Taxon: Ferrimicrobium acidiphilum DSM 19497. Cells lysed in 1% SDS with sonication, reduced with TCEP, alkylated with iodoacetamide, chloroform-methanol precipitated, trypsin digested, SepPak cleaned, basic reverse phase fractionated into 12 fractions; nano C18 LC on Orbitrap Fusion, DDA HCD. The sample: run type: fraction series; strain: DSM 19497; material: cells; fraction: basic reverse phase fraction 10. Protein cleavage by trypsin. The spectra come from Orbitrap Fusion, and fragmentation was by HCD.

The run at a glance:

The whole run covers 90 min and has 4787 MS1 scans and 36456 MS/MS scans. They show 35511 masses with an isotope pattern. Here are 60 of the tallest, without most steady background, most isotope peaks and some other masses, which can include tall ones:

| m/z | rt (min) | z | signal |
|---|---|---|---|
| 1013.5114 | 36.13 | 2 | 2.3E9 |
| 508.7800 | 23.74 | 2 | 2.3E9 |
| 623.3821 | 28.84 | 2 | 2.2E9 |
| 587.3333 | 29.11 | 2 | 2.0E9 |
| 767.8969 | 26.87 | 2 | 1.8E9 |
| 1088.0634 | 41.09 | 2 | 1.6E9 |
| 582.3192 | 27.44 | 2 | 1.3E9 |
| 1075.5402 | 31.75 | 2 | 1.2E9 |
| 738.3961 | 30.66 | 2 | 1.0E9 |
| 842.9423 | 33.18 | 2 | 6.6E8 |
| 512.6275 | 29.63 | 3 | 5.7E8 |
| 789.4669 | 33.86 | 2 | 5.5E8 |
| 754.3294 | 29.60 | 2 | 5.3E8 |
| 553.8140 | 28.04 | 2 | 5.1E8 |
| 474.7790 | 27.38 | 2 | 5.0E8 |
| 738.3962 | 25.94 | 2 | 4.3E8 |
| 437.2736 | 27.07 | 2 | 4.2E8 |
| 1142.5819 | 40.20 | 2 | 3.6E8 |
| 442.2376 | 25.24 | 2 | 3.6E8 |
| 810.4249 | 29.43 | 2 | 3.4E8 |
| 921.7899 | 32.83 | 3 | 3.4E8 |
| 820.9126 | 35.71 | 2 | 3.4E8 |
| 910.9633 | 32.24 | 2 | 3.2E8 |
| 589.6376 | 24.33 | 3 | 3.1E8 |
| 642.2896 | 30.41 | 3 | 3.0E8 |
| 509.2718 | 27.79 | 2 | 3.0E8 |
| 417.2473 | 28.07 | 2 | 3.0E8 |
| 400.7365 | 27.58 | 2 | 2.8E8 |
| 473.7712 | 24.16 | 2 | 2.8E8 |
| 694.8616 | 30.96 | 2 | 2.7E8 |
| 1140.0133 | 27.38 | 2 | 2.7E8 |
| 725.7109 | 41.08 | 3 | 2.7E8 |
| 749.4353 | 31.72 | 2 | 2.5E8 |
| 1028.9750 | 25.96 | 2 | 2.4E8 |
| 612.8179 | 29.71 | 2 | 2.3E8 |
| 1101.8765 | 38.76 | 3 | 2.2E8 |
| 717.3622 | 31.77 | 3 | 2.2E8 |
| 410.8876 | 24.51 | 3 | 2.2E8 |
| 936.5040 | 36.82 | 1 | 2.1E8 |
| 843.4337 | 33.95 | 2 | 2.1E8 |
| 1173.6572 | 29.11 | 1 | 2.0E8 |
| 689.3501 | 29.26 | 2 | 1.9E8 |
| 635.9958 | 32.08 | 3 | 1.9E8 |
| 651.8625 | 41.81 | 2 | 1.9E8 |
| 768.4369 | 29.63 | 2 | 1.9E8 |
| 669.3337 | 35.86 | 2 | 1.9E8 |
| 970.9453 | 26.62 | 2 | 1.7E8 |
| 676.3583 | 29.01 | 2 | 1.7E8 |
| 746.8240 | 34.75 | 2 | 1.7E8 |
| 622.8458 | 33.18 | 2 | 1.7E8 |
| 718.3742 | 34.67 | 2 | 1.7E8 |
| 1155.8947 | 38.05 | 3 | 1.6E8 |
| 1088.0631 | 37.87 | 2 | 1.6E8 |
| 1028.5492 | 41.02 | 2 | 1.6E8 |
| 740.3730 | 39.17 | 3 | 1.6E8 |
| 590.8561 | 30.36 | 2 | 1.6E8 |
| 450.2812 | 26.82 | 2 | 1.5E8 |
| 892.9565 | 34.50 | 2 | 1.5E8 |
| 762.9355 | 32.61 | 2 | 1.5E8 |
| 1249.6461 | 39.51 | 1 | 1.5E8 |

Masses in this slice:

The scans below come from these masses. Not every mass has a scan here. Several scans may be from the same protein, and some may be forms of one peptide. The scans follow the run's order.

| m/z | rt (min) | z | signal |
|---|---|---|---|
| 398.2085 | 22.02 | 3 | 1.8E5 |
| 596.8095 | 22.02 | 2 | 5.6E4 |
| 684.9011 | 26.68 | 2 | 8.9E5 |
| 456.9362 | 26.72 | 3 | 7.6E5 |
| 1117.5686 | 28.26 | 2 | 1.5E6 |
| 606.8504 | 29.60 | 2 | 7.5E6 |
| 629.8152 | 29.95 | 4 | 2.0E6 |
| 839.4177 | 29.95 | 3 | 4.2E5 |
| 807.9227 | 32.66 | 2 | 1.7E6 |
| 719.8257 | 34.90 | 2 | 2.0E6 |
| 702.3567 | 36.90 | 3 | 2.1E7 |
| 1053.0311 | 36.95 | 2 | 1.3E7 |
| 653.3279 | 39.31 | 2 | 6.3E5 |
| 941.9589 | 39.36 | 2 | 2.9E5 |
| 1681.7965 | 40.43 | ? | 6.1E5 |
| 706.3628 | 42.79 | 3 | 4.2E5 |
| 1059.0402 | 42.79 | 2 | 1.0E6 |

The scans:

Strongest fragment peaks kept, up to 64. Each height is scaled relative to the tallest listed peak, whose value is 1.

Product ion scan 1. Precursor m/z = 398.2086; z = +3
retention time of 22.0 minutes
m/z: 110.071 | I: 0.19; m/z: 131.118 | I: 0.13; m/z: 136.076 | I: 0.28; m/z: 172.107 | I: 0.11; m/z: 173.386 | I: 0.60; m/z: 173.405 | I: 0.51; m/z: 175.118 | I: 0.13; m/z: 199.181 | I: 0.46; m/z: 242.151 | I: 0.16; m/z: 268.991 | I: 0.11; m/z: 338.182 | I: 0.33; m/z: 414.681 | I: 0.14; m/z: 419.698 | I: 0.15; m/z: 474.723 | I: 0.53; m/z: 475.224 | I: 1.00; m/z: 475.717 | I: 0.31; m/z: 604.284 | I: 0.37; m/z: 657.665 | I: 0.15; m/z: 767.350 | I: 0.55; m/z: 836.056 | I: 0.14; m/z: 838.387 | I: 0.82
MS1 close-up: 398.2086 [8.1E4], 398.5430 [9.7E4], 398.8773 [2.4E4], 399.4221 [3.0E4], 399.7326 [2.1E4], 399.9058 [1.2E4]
Labelled peaks:
y1: 175.118
y2: 338.182
y4: 604.284
y5: 767.350
y6: 838.387
y6²⁺: 419.698
a2: 199.181
internal-LQ: 242.151
immonium H: 110.071
immonium Y: 136.076
ID: ILQAYQ[Deamidated]HYR 98%

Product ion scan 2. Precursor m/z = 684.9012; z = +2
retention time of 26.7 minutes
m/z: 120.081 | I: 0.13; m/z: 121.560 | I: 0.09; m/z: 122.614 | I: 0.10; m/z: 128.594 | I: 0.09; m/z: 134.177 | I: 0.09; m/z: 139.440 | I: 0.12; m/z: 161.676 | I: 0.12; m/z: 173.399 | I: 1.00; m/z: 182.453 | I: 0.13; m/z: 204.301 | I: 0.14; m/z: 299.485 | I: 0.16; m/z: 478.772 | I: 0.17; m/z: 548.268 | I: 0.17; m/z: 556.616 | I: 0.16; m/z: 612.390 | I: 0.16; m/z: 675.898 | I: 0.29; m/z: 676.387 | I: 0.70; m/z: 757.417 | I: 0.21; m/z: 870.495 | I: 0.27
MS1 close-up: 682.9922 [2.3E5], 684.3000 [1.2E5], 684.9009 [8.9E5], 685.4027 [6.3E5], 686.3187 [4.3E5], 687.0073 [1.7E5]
Labelled peaks:
y5: 612.390
b7: 757.417
b8: 870.495
parent-H2O²⁺: 675.898
parent-NH3²⁺: 676.387
ID: RLTAVSELPLNR 60%

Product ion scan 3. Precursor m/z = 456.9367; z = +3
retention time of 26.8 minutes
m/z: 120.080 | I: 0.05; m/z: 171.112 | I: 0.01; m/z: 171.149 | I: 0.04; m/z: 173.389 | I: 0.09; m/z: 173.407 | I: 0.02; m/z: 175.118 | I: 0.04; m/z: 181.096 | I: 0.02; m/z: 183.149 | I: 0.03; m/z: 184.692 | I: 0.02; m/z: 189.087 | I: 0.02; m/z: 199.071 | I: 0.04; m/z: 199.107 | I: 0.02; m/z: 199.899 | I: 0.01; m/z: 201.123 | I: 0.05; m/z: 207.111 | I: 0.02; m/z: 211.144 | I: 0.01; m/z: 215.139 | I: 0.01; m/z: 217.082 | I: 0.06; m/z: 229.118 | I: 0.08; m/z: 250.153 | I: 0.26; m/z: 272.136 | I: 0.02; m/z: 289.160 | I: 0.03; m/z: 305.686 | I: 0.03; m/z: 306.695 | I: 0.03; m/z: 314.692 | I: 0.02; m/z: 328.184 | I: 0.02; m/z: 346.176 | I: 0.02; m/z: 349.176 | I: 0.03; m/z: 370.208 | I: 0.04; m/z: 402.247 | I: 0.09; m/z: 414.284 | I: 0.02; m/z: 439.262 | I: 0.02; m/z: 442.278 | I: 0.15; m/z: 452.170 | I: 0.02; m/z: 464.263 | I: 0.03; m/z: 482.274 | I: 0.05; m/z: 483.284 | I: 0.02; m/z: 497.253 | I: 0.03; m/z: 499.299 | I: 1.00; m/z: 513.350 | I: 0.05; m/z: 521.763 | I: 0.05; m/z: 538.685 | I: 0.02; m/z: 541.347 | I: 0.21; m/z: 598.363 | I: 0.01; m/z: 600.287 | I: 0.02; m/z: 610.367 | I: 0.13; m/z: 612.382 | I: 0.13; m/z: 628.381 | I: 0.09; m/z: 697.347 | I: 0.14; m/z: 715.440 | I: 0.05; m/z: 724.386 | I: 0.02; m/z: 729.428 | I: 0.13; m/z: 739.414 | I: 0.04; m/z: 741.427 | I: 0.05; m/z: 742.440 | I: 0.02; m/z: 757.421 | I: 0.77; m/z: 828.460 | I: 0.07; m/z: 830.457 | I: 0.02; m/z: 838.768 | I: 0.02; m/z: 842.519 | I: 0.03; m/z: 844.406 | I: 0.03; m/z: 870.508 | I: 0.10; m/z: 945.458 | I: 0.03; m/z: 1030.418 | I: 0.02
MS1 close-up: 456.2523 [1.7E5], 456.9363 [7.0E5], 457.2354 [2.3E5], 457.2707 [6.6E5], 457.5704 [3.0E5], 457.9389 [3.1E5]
Labelled peaks:
y1: 175.118
y2: 289.160
y3: 402.247
y4: 499.299
y4²⁺: 250.153
y5: 612.382
y5²⁺: 306.695
y6: 741.427
y7: 828.460
y8²⁺: 464.263
b4: 442.278
b5: 541.347
b6: 628.381
b6²⁺: 314.692
b7: 757.421
b8: 870.508
y2-NH3: 272.136
y4-NH3: 482.274
b6-H2O: 610.367
b6-H2O²⁺: 305.686
b7-H2O: 739.414
b7-H2O²⁺: 370.208
a4: 414.284
a5: 513.350
a7: 729.428
internal-AV: 171.112
internal-LP-CO: 183.149
internal-SE-CO: 189.087
internal-SE-H2O: 199.071
internal-LP: 211.144
internal-LT: 215.139
internal-SE: 217.082
ID: RLTAVSELPLNR 99%

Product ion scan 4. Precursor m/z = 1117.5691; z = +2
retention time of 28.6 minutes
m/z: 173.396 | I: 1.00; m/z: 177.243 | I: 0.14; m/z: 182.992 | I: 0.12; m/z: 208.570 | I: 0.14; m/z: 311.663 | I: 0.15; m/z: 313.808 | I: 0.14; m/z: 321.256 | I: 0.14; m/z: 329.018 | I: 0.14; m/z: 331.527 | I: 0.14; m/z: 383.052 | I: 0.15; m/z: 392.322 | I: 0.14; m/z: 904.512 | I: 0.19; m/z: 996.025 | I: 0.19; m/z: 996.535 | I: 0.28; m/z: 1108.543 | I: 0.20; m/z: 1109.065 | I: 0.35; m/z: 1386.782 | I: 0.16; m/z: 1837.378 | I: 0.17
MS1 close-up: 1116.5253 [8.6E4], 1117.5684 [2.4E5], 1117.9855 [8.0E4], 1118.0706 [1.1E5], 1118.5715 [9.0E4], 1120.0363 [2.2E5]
Labelled peaks: -
ID: none found

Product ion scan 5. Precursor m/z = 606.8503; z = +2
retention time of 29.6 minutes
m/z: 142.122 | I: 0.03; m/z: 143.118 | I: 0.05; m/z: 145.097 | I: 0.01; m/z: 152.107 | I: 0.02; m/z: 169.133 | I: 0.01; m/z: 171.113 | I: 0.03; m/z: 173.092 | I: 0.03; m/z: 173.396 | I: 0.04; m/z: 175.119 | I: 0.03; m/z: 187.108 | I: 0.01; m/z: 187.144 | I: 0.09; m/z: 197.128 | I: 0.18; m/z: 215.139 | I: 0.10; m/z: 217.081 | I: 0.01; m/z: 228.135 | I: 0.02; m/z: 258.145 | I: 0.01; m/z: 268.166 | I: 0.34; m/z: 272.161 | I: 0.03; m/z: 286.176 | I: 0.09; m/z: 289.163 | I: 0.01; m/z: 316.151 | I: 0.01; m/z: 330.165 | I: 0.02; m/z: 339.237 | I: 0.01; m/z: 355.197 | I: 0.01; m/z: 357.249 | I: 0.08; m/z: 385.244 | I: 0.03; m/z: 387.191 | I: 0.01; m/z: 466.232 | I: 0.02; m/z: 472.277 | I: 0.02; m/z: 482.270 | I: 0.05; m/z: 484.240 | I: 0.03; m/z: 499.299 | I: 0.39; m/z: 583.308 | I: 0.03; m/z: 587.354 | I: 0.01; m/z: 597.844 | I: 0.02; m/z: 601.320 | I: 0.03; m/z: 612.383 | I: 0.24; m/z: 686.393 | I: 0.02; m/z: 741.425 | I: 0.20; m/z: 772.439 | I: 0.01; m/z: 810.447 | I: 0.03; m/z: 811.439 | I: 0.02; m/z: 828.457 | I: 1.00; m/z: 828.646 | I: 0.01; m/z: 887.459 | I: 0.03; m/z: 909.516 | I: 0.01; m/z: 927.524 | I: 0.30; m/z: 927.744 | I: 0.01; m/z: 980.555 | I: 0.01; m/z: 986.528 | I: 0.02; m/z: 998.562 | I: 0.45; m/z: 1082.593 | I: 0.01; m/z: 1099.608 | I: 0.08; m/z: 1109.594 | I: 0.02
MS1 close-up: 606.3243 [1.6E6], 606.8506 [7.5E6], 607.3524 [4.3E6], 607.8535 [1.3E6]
Relative to scan 3, this peptide measures about 156.10 Da lighter. Recurring here: scan 3's y1, y2, y4, y5, y6 and y7. Moved by the same mass: scan 3's b4 to 286.176 (b3 here), b5 to 385.244 (b4 here), b6 to 472.277 (b5 here), b7 to 601.320 (b6 here).
Labelled peaks:
y1: 175.119
y2: 289.163
y4: 499.299
y5: 612.383
y6: 741.425
y7: 828.457
y8: 927.524
y9: 998.562
y10: 1099.608
b2: 215.139
b3: 286.176
b4: 385.244
b5: 472.277
b6: 601.320
y4-NH3: 482.270
y7-H2O: 810.447
y7-NH3: 811.439
y8-H2O: 909.516
y9-H2O: 980.555
y10-NH3: 1082.593
b2-H2O: 197.128
b3-H2O: 268.166
b6-H2O: 583.308
a2: 187.144
a4: 357.249
parent-H2O²⁺: 597.844
internal-AV-CO: 143.118
internal-TA-CO: 145.097
internal-AV: 171.113
internal-TA: 173.092
internal-VS: 187.108
internal-SE: 217.081
internal-LN: 228.135
internal-AVS: 258.145
internal-TAV: 272.161
internal-VSE: 316.151
internal-SEL: 330.165
ID: LTAVSELPLNR 99%

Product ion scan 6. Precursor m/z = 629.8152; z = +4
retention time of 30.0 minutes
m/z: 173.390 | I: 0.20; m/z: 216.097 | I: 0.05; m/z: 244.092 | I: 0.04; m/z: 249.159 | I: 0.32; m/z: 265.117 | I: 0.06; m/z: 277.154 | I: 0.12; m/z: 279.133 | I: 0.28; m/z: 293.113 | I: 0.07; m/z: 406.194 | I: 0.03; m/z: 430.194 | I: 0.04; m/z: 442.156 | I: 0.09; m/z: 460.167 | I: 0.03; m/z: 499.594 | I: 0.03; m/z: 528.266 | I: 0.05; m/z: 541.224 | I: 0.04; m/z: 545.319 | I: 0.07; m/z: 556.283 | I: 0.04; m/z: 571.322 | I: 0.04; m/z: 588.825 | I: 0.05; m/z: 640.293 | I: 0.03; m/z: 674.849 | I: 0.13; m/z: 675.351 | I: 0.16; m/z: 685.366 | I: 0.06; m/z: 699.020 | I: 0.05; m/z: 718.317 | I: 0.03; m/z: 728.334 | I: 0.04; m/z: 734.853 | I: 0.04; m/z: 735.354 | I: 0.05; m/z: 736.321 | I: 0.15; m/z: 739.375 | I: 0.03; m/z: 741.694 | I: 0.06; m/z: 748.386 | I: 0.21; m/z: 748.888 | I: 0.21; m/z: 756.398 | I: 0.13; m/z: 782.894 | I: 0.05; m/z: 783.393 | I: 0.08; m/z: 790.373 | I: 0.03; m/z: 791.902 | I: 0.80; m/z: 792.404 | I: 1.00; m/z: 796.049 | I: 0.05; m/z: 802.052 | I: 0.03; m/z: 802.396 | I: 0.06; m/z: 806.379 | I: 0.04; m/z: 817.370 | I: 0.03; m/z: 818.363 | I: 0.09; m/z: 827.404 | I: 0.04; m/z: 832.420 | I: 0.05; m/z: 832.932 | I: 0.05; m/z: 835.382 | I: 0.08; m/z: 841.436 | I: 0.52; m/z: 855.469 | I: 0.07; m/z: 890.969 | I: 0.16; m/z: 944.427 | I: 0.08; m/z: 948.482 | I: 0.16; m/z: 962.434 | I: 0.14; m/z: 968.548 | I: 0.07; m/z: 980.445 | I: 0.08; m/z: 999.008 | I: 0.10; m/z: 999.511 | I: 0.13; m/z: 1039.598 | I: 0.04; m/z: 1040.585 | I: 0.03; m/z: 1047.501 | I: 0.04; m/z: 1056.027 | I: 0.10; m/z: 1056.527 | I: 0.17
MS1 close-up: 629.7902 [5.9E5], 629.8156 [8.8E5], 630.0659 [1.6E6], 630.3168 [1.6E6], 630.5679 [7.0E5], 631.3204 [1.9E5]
Labelled peaks:
y5: 571.322
y6: 685.366
y7: 756.398
y8: 855.469
y9: 968.548
y10: 1039.598
y11²⁺: 588.825
y13²⁺: 674.849
y14²⁺: 748.386
y15²⁺: 791.902
y15³⁺: 528.266
y16²⁺: 841.436
y17²⁺: 890.969
y18²⁺: 948.482
y19²⁺: 999.008
y20²⁺: 1056.027
b2: 277.154
b3: 406.194
b6: 736.321
b7: 835.382
y7-NH3: 739.375
y15-H2O²⁺: 782.894
y15-NH3²⁺: 783.393
y16-H2O²⁺: 832.420
b7-H2O: 817.370
b7-NH3: 818.363
a2: 249.159
internal-NT: 216.097
internal-EN: 244.092
internal-YE-CO: 265.117
internal-YE: 293.113
internal-NTDV: 430.194
internal-ENTD: 460.167
y13²⁺ iso1: 675.351
y14²⁺ iso1: 748.888
y15²⁺ iso1: 792.404
y19²⁺ iso1: 999.511
y20²⁺ iso1: 1056.527
ID: IYENTDVVSFGDHALVANSHTVK 99%

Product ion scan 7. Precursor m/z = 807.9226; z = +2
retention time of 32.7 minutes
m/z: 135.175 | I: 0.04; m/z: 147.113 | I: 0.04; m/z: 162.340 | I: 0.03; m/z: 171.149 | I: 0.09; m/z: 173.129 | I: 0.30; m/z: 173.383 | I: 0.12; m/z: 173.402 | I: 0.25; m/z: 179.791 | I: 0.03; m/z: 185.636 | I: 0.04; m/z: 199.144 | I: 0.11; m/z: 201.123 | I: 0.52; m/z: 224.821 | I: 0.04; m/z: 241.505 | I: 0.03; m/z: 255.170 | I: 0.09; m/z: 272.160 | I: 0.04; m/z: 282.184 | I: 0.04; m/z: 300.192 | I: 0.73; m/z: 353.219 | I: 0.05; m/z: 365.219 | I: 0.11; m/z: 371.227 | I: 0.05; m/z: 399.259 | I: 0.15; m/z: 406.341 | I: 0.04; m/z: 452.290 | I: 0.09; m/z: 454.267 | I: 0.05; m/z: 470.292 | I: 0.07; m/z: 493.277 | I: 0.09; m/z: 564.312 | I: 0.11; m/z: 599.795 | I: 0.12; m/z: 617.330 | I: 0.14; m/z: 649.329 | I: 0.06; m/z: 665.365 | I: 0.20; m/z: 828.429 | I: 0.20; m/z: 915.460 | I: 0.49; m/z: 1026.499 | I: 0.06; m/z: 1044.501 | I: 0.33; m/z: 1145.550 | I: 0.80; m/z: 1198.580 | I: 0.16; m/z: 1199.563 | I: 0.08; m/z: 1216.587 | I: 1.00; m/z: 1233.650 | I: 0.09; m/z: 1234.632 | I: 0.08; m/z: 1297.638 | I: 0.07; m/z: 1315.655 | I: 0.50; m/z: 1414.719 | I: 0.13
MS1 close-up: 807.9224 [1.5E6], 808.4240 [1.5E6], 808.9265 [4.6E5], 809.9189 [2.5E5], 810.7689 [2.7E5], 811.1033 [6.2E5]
Labelled peaks:
y1: 147.113
y3: 365.219
y4: 493.277
y5: 564.312
y6: 665.365
y7: 828.429
y8: 915.460
y9: 1044.501
y10: 1145.550
y11: 1216.587
y12: 1315.655
y13: 1414.719
b2: 201.123
b3: 300.192
b4: 399.259
b5: 470.292
y9-H2O: 1026.499
y11-H2O: 1198.580
y11-NH3: 1199.563
y11-H2O²⁺: 599.795
y12-H2O: 1297.638
y12-H2O²⁺: 649.329
b3-H2O: 282.184
b5-H2O: 452.290
a2: 173.129
internal-VV-CO: 171.149
internal-VV: 199.144
internal-VAT: 272.160
internal-VVAT: 371.227
ID: SIVVATESYTAQFAK 99%

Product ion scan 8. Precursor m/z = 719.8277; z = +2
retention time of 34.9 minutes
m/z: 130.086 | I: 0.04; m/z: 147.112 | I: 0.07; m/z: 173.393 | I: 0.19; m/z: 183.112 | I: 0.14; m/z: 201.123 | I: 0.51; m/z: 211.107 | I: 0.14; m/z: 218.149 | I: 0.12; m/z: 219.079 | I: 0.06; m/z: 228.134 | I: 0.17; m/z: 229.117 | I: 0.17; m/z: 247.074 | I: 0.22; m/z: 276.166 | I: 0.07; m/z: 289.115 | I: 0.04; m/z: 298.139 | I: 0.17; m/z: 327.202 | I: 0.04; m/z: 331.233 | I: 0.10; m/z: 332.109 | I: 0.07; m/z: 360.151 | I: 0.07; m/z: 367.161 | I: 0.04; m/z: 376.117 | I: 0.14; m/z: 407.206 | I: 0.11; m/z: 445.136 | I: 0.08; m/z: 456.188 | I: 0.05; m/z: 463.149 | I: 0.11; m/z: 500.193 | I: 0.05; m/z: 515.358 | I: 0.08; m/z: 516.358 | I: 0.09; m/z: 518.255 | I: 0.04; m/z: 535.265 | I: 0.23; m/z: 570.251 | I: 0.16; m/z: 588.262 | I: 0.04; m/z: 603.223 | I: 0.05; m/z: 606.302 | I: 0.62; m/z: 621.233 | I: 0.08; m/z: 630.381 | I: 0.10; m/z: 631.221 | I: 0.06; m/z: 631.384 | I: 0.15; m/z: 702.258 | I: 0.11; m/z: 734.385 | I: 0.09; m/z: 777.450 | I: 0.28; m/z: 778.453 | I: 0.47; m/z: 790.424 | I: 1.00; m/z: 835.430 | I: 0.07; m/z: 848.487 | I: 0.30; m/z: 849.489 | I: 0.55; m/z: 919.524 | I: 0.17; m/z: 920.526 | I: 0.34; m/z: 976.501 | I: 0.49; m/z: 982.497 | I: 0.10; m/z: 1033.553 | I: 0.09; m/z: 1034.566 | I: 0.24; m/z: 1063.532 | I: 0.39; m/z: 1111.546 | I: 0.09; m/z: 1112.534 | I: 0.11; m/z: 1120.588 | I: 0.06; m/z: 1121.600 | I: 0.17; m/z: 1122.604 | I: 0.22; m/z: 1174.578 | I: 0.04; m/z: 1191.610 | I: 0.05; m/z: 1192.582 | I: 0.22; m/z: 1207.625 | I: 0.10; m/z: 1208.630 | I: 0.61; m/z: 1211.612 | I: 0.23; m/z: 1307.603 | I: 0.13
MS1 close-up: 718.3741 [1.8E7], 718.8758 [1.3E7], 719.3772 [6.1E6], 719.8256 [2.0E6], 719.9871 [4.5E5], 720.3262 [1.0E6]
Labelled peaks:
y2: 276.166
y3: 407.206
y4: 535.265
y5: 606.302
y7: 790.424
y8: 976.501
y9: 1063.532
y10: 1192.582
y11: 1307.603
b2: 247.074
b3: 376.117
b4: 463.149
b4-H2O: 445.136
b5-H2O: 631.221
b6-H2O: 702.258
a2: 219.079
internal-DES: 332.109
ID: MDESWALAQMTR 99%
Likely co-fragmented peptide: EVSSNAAFDALLAK, 2+, precursor 718.37. Ions: y1 147.112, y2 218.149, b2 229.117, y3 331.233, y5 515.358, b6 588.262, y6 630.381, y7 777.450, y8 848.487, y9 919.524, y12 1207.625

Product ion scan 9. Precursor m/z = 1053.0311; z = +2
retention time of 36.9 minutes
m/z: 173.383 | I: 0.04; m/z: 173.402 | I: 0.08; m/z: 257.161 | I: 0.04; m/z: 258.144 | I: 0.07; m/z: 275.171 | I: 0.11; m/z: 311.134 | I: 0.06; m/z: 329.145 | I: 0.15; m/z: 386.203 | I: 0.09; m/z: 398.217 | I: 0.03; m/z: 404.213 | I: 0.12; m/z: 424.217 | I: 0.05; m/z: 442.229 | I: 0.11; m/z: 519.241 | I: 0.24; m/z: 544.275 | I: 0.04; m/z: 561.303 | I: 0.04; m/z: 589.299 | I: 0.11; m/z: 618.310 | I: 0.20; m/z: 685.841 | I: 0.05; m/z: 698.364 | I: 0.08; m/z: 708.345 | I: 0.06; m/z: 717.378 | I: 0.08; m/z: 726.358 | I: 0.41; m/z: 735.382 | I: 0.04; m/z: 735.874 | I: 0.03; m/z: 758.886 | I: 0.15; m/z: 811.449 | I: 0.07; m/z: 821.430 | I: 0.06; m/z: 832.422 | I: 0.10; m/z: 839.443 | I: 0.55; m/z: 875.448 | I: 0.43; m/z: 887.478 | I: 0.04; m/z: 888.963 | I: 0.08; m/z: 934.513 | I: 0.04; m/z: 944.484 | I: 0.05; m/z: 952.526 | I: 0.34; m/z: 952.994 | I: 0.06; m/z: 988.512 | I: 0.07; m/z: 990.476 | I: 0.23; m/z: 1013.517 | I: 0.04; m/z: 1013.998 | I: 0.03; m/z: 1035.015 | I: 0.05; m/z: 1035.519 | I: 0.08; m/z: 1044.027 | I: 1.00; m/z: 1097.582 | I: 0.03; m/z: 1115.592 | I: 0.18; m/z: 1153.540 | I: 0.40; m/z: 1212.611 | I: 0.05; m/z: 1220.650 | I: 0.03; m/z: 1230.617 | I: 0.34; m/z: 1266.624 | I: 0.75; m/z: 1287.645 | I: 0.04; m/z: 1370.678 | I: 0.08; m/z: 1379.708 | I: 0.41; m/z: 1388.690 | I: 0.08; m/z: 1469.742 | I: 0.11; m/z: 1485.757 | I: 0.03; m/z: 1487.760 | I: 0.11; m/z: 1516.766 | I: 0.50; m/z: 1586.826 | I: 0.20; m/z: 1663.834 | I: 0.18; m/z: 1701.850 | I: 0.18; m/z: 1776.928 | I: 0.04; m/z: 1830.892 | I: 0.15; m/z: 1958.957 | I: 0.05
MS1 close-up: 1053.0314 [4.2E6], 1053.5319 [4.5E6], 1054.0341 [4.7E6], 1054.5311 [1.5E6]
Labelled peaks:
y2: 275.171
y3: 404.213
y4: 519.241
y5: 618.310
y6: 717.378
y8: 875.448
y9: 990.476
y10: 1153.540
y11: 1266.624
y12: 1379.708
y13: 1516.766
y13²⁺: 758.886
y14: 1663.834
y14²⁺: 832.422
y15: 1776.928
y15²⁺: 888.963
y16²⁺: 952.994
y17²⁺: 988.512
b3: 329.145
b4: 442.229
b5: 589.299
b6: 726.358
b7: 839.443
b8: 952.526
b9: 1115.592
b10: 1230.617
b11: 1287.645
b12: 1388.690
b13: 1487.760
b14: 1586.826
b15: 1701.850
b16: 1830.892
b17: 1958.957
y2-H2O: 257.161
y2-NH3: 258.144
y3-H2O: 386.203
y16-NH3²⁺: 944.484
b3-H2O: 311.134
b4-H2O: 424.217
b6-H2O: 708.345
b7-H2O: 821.430
b8-H2O: 934.513
b9-H2O: 1097.582
b10-H2O: 1212.611
b12-H2O: 1370.678
b12-H2O²⁺: 685.841
b13-H2O: 1469.742
b13-H2O²⁺: 735.382
b13-NH3²⁺: 735.874
a5: 561.303
a6: 698.364
a7: 811.449
parent-H2O²⁺: 1044.027
internal-LFH: 398.217
ID: EAQLFHILYDGTVVDEQK 99%

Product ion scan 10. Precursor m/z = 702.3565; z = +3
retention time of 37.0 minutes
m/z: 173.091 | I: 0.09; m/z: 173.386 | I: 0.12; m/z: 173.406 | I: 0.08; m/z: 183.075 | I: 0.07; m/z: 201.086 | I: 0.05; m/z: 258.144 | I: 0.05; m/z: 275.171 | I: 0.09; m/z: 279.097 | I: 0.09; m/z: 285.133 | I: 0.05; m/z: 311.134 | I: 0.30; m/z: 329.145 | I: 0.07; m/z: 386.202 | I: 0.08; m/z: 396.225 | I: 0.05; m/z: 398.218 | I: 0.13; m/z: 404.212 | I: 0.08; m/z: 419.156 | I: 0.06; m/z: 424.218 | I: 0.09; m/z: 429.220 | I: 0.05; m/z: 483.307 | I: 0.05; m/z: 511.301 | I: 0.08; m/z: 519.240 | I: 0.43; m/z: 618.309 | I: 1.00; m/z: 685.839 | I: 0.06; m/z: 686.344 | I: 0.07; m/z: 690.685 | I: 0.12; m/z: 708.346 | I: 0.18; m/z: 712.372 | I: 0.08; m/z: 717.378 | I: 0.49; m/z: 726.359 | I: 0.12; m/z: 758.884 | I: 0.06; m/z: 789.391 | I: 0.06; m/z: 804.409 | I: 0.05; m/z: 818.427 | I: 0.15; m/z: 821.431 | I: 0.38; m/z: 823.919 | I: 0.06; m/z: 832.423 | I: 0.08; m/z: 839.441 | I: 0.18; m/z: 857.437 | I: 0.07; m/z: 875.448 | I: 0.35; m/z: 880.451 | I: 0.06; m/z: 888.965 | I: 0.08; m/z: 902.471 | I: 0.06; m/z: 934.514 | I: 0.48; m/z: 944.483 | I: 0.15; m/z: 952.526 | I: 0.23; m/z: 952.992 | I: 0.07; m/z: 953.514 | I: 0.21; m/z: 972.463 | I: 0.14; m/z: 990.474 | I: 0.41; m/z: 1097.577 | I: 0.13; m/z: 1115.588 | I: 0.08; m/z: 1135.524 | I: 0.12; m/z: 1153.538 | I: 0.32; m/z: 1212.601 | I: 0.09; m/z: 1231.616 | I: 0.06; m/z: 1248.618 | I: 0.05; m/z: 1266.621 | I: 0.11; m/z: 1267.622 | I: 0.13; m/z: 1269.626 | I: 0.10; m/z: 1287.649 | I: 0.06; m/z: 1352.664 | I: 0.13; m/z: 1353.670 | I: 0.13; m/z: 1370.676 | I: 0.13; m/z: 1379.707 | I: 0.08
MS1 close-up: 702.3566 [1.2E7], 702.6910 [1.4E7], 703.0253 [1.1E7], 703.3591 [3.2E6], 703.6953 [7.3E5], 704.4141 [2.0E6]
Same neutral mass as scan 9, at another charge and at about the same time. The peaks in common include scan 9's y9, y10, y11, y12, y13²⁺, y14²⁺, y15²⁺ and y16²⁺.
Labelled peaks:
y2: 275.171
y3: 404.212
y4: 519.240
y5: 618.309
y6: 717.378
y7: 818.427
y8: 875.448
y9: 990.474
y10: 1153.538
y11: 1266.621
y12: 1379.707
y13²⁺: 758.884
y14²⁺: 832.423
y15²⁺: 888.965
y16²⁺: 952.992
b2: 201.086
b3: 329.145
b6: 726.359
b7: 839.441
b8: 952.526
b9: 1115.588
y2-NH3: 258.144
y3-H2O: 386.202
y8-H2O: 857.437
y8-H2O²⁺: 429.220
y9-H2O: 972.463
y10-H2O: 1135.524
y11-H2O: 1248.618
y15-NH3²⁺: 880.451
y16-NH3²⁺: 944.483
b2-H2O: 183.075
b3-H2O: 311.134
b4-H2O: 424.218
b6-H2O: 708.346
b7-H2O: 821.431
b8-H2O: 934.514
b9-H2O: 1097.577
b10-H2O: 1212.601
b11-H2O: 1269.626
b12-H2O: 1370.676
b12-H2O²⁺: 685.839
a2: 173.091
internal-YD: 279.097
internal-FH: 285.133
internal-LFH: 398.218
internal-LFHI: 511.301
b12-H2O²⁺ iso1: 686.344
y11 iso1: 1267.622
ID: EAQLFHILYDGTVVDEQK 99%

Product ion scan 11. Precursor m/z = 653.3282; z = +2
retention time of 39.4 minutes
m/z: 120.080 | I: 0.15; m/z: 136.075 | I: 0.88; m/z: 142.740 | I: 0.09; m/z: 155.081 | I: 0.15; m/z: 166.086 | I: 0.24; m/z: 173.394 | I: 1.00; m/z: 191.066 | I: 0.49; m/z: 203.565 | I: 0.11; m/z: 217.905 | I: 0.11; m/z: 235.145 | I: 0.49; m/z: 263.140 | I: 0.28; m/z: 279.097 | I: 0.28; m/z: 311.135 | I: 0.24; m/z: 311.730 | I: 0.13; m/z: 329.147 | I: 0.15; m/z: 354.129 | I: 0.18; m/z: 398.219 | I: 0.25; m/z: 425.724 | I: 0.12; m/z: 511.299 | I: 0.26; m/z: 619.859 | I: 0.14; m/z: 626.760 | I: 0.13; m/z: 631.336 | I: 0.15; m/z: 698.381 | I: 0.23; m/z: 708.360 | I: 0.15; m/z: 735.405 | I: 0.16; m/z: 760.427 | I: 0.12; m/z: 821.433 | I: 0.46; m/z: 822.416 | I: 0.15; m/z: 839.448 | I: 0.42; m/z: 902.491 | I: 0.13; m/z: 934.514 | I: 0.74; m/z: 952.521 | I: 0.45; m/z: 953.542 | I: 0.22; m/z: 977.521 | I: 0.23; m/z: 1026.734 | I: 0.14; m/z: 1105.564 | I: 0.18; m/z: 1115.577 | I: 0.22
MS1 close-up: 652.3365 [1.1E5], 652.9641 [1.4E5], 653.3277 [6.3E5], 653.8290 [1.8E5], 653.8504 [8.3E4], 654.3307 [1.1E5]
Relative to scan 9, the neutral mass is about 799.41 Da lighter. Shared peaks include that scan's b3, b7, b8 and b9. Shifted by that mass: scan 9's y9 to 191.066 (y2 here), y10 to 354.129 (y3 here), y15 to 977.521 (y8 here).
Labelled peaks:
y2: 191.066
y3: 354.129
y8: 977.521
y9: 1105.564
b3: 329.147
b7: 839.448
b8: 952.521
b9: 1115.577
b3-H2O: 311.135
b6-H2O: 708.360
b7-H2O: 821.433
b7-NH3: 822.416
b8-H2O: 934.514
internal-YD: 279.097
internal-LFH: 398.219
immonium F: 120.080
immonium Y: 136.075
ID: EAQLFHILYDG 99%

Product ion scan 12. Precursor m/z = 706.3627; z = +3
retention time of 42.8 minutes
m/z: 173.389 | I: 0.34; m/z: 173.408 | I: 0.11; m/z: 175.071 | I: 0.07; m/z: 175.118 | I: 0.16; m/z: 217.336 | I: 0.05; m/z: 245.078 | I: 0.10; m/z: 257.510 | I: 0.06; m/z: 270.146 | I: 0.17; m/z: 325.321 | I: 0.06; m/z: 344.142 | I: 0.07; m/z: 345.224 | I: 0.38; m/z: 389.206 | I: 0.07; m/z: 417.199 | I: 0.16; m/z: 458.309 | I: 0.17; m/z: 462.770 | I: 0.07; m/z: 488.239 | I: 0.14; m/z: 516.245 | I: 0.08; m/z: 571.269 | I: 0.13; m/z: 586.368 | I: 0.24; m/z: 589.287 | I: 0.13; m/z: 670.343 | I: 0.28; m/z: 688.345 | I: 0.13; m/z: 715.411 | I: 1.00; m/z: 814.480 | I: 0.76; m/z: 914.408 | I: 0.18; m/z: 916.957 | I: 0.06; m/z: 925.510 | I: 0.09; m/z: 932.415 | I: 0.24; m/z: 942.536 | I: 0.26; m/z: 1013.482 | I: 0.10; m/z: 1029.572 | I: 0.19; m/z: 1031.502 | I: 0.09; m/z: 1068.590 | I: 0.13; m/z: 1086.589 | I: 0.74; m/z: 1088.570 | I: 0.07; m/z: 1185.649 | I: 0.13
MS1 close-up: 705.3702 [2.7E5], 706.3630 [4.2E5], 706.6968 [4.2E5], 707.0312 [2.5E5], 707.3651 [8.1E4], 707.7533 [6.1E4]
Labelled peaks:
y1: 175.118
y3: 345.224
y4: 458.309
y5: 586.368
y6: 715.411
y7: 814.480
y8: 942.536
y9: 1029.572
y10: 1086.589
y11: 1185.649
b2: 175.071
b4: 417.199
b5: 488.239
b6: 589.287
b7: 688.345
b9: 932.415
b10: 1031.502
y8-NH3: 925.510
y8-H2O²⁺: 462.770
y10-H2O: 1068.590
b3-H2O: 270.146
b6-H2O: 571.269
b7-H2O: 670.343
b9-H2O: 914.408
b10-H2O: 1013.482
a4: 389.206
internal-DE: 245.078
ID: SSLEATVDEVGSQVEQLGIR 99%

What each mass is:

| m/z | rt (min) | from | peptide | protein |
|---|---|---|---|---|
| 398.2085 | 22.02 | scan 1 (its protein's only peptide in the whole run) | ILQAYQ[Deamidated]HYR | mshA1 (rests on one peptide) |
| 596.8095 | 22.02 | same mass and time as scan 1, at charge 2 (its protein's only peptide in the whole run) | ILQAYQ[Deamidated]HYR | mshA1 (rests on one peptide) |
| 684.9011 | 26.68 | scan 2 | RLTAVSELPLNR (uncertain) | Protoporphyrinogen oxidase (A0A0D8FY47), if the peptide is right |
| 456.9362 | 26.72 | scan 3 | RLTAVSELPLNR | Protoporphyrinogen oxidase (A0A0D8FY47) |
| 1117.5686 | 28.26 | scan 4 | no label | - |
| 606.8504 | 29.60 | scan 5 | LTAVSELPLNR | Protoporphyrinogen oxidase (A0A0D8FY47) |
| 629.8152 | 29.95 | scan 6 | IYENTDVVSFGDHALVANSHTVK | puuB1 |
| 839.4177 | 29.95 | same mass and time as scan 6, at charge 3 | IYENTDVVSFGDHALVANSHTVK | puuB1 |
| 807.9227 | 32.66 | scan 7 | SIVVATESYTAQFAK | puuB1 |
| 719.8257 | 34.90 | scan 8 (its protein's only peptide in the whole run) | MDESWALAQMTR | Nitrogen regulatory protein P-II (A0A0D8FXB3) (rests on one peptide) |
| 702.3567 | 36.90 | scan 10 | EAQLFHILYDGTVVDEQK | prcA2 |
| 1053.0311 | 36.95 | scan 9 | EAQLFHILYDGTVVDEQK | prcA2 |
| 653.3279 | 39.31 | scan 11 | EAQLFHILYDG | prcA2 |
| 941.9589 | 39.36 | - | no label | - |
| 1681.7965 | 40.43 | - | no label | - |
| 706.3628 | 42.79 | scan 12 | SSLEATVDEVGSQVEQLGIR | puuB1 |
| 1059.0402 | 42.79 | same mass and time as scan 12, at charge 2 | SSLEATVDEVGSQVEQLGIR | puuB1 |

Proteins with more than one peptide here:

- Scans 3 and 5: 2 peptides of Protoporphyrinogen oxidase (FEAC_01850, A0A0D8FY47). These scans cover residues 69-80 of its 400 residues. Scan 2 may belong here too.
- Scans 6, 7 and 12: 3 peptides of Gamma-glutamylputrescine oxidoreductase (puuB1, A0A0D8FYB6). These scans cover residues 99-118, 196-218 and 221-235 of its 449 residues.
- Scans 9, 10 and 11: 2 peptides of Proteasome subunit alpha 2 (prcA2, A0A0D8FY35). These scans cover residues 133-150 of its 228 residues.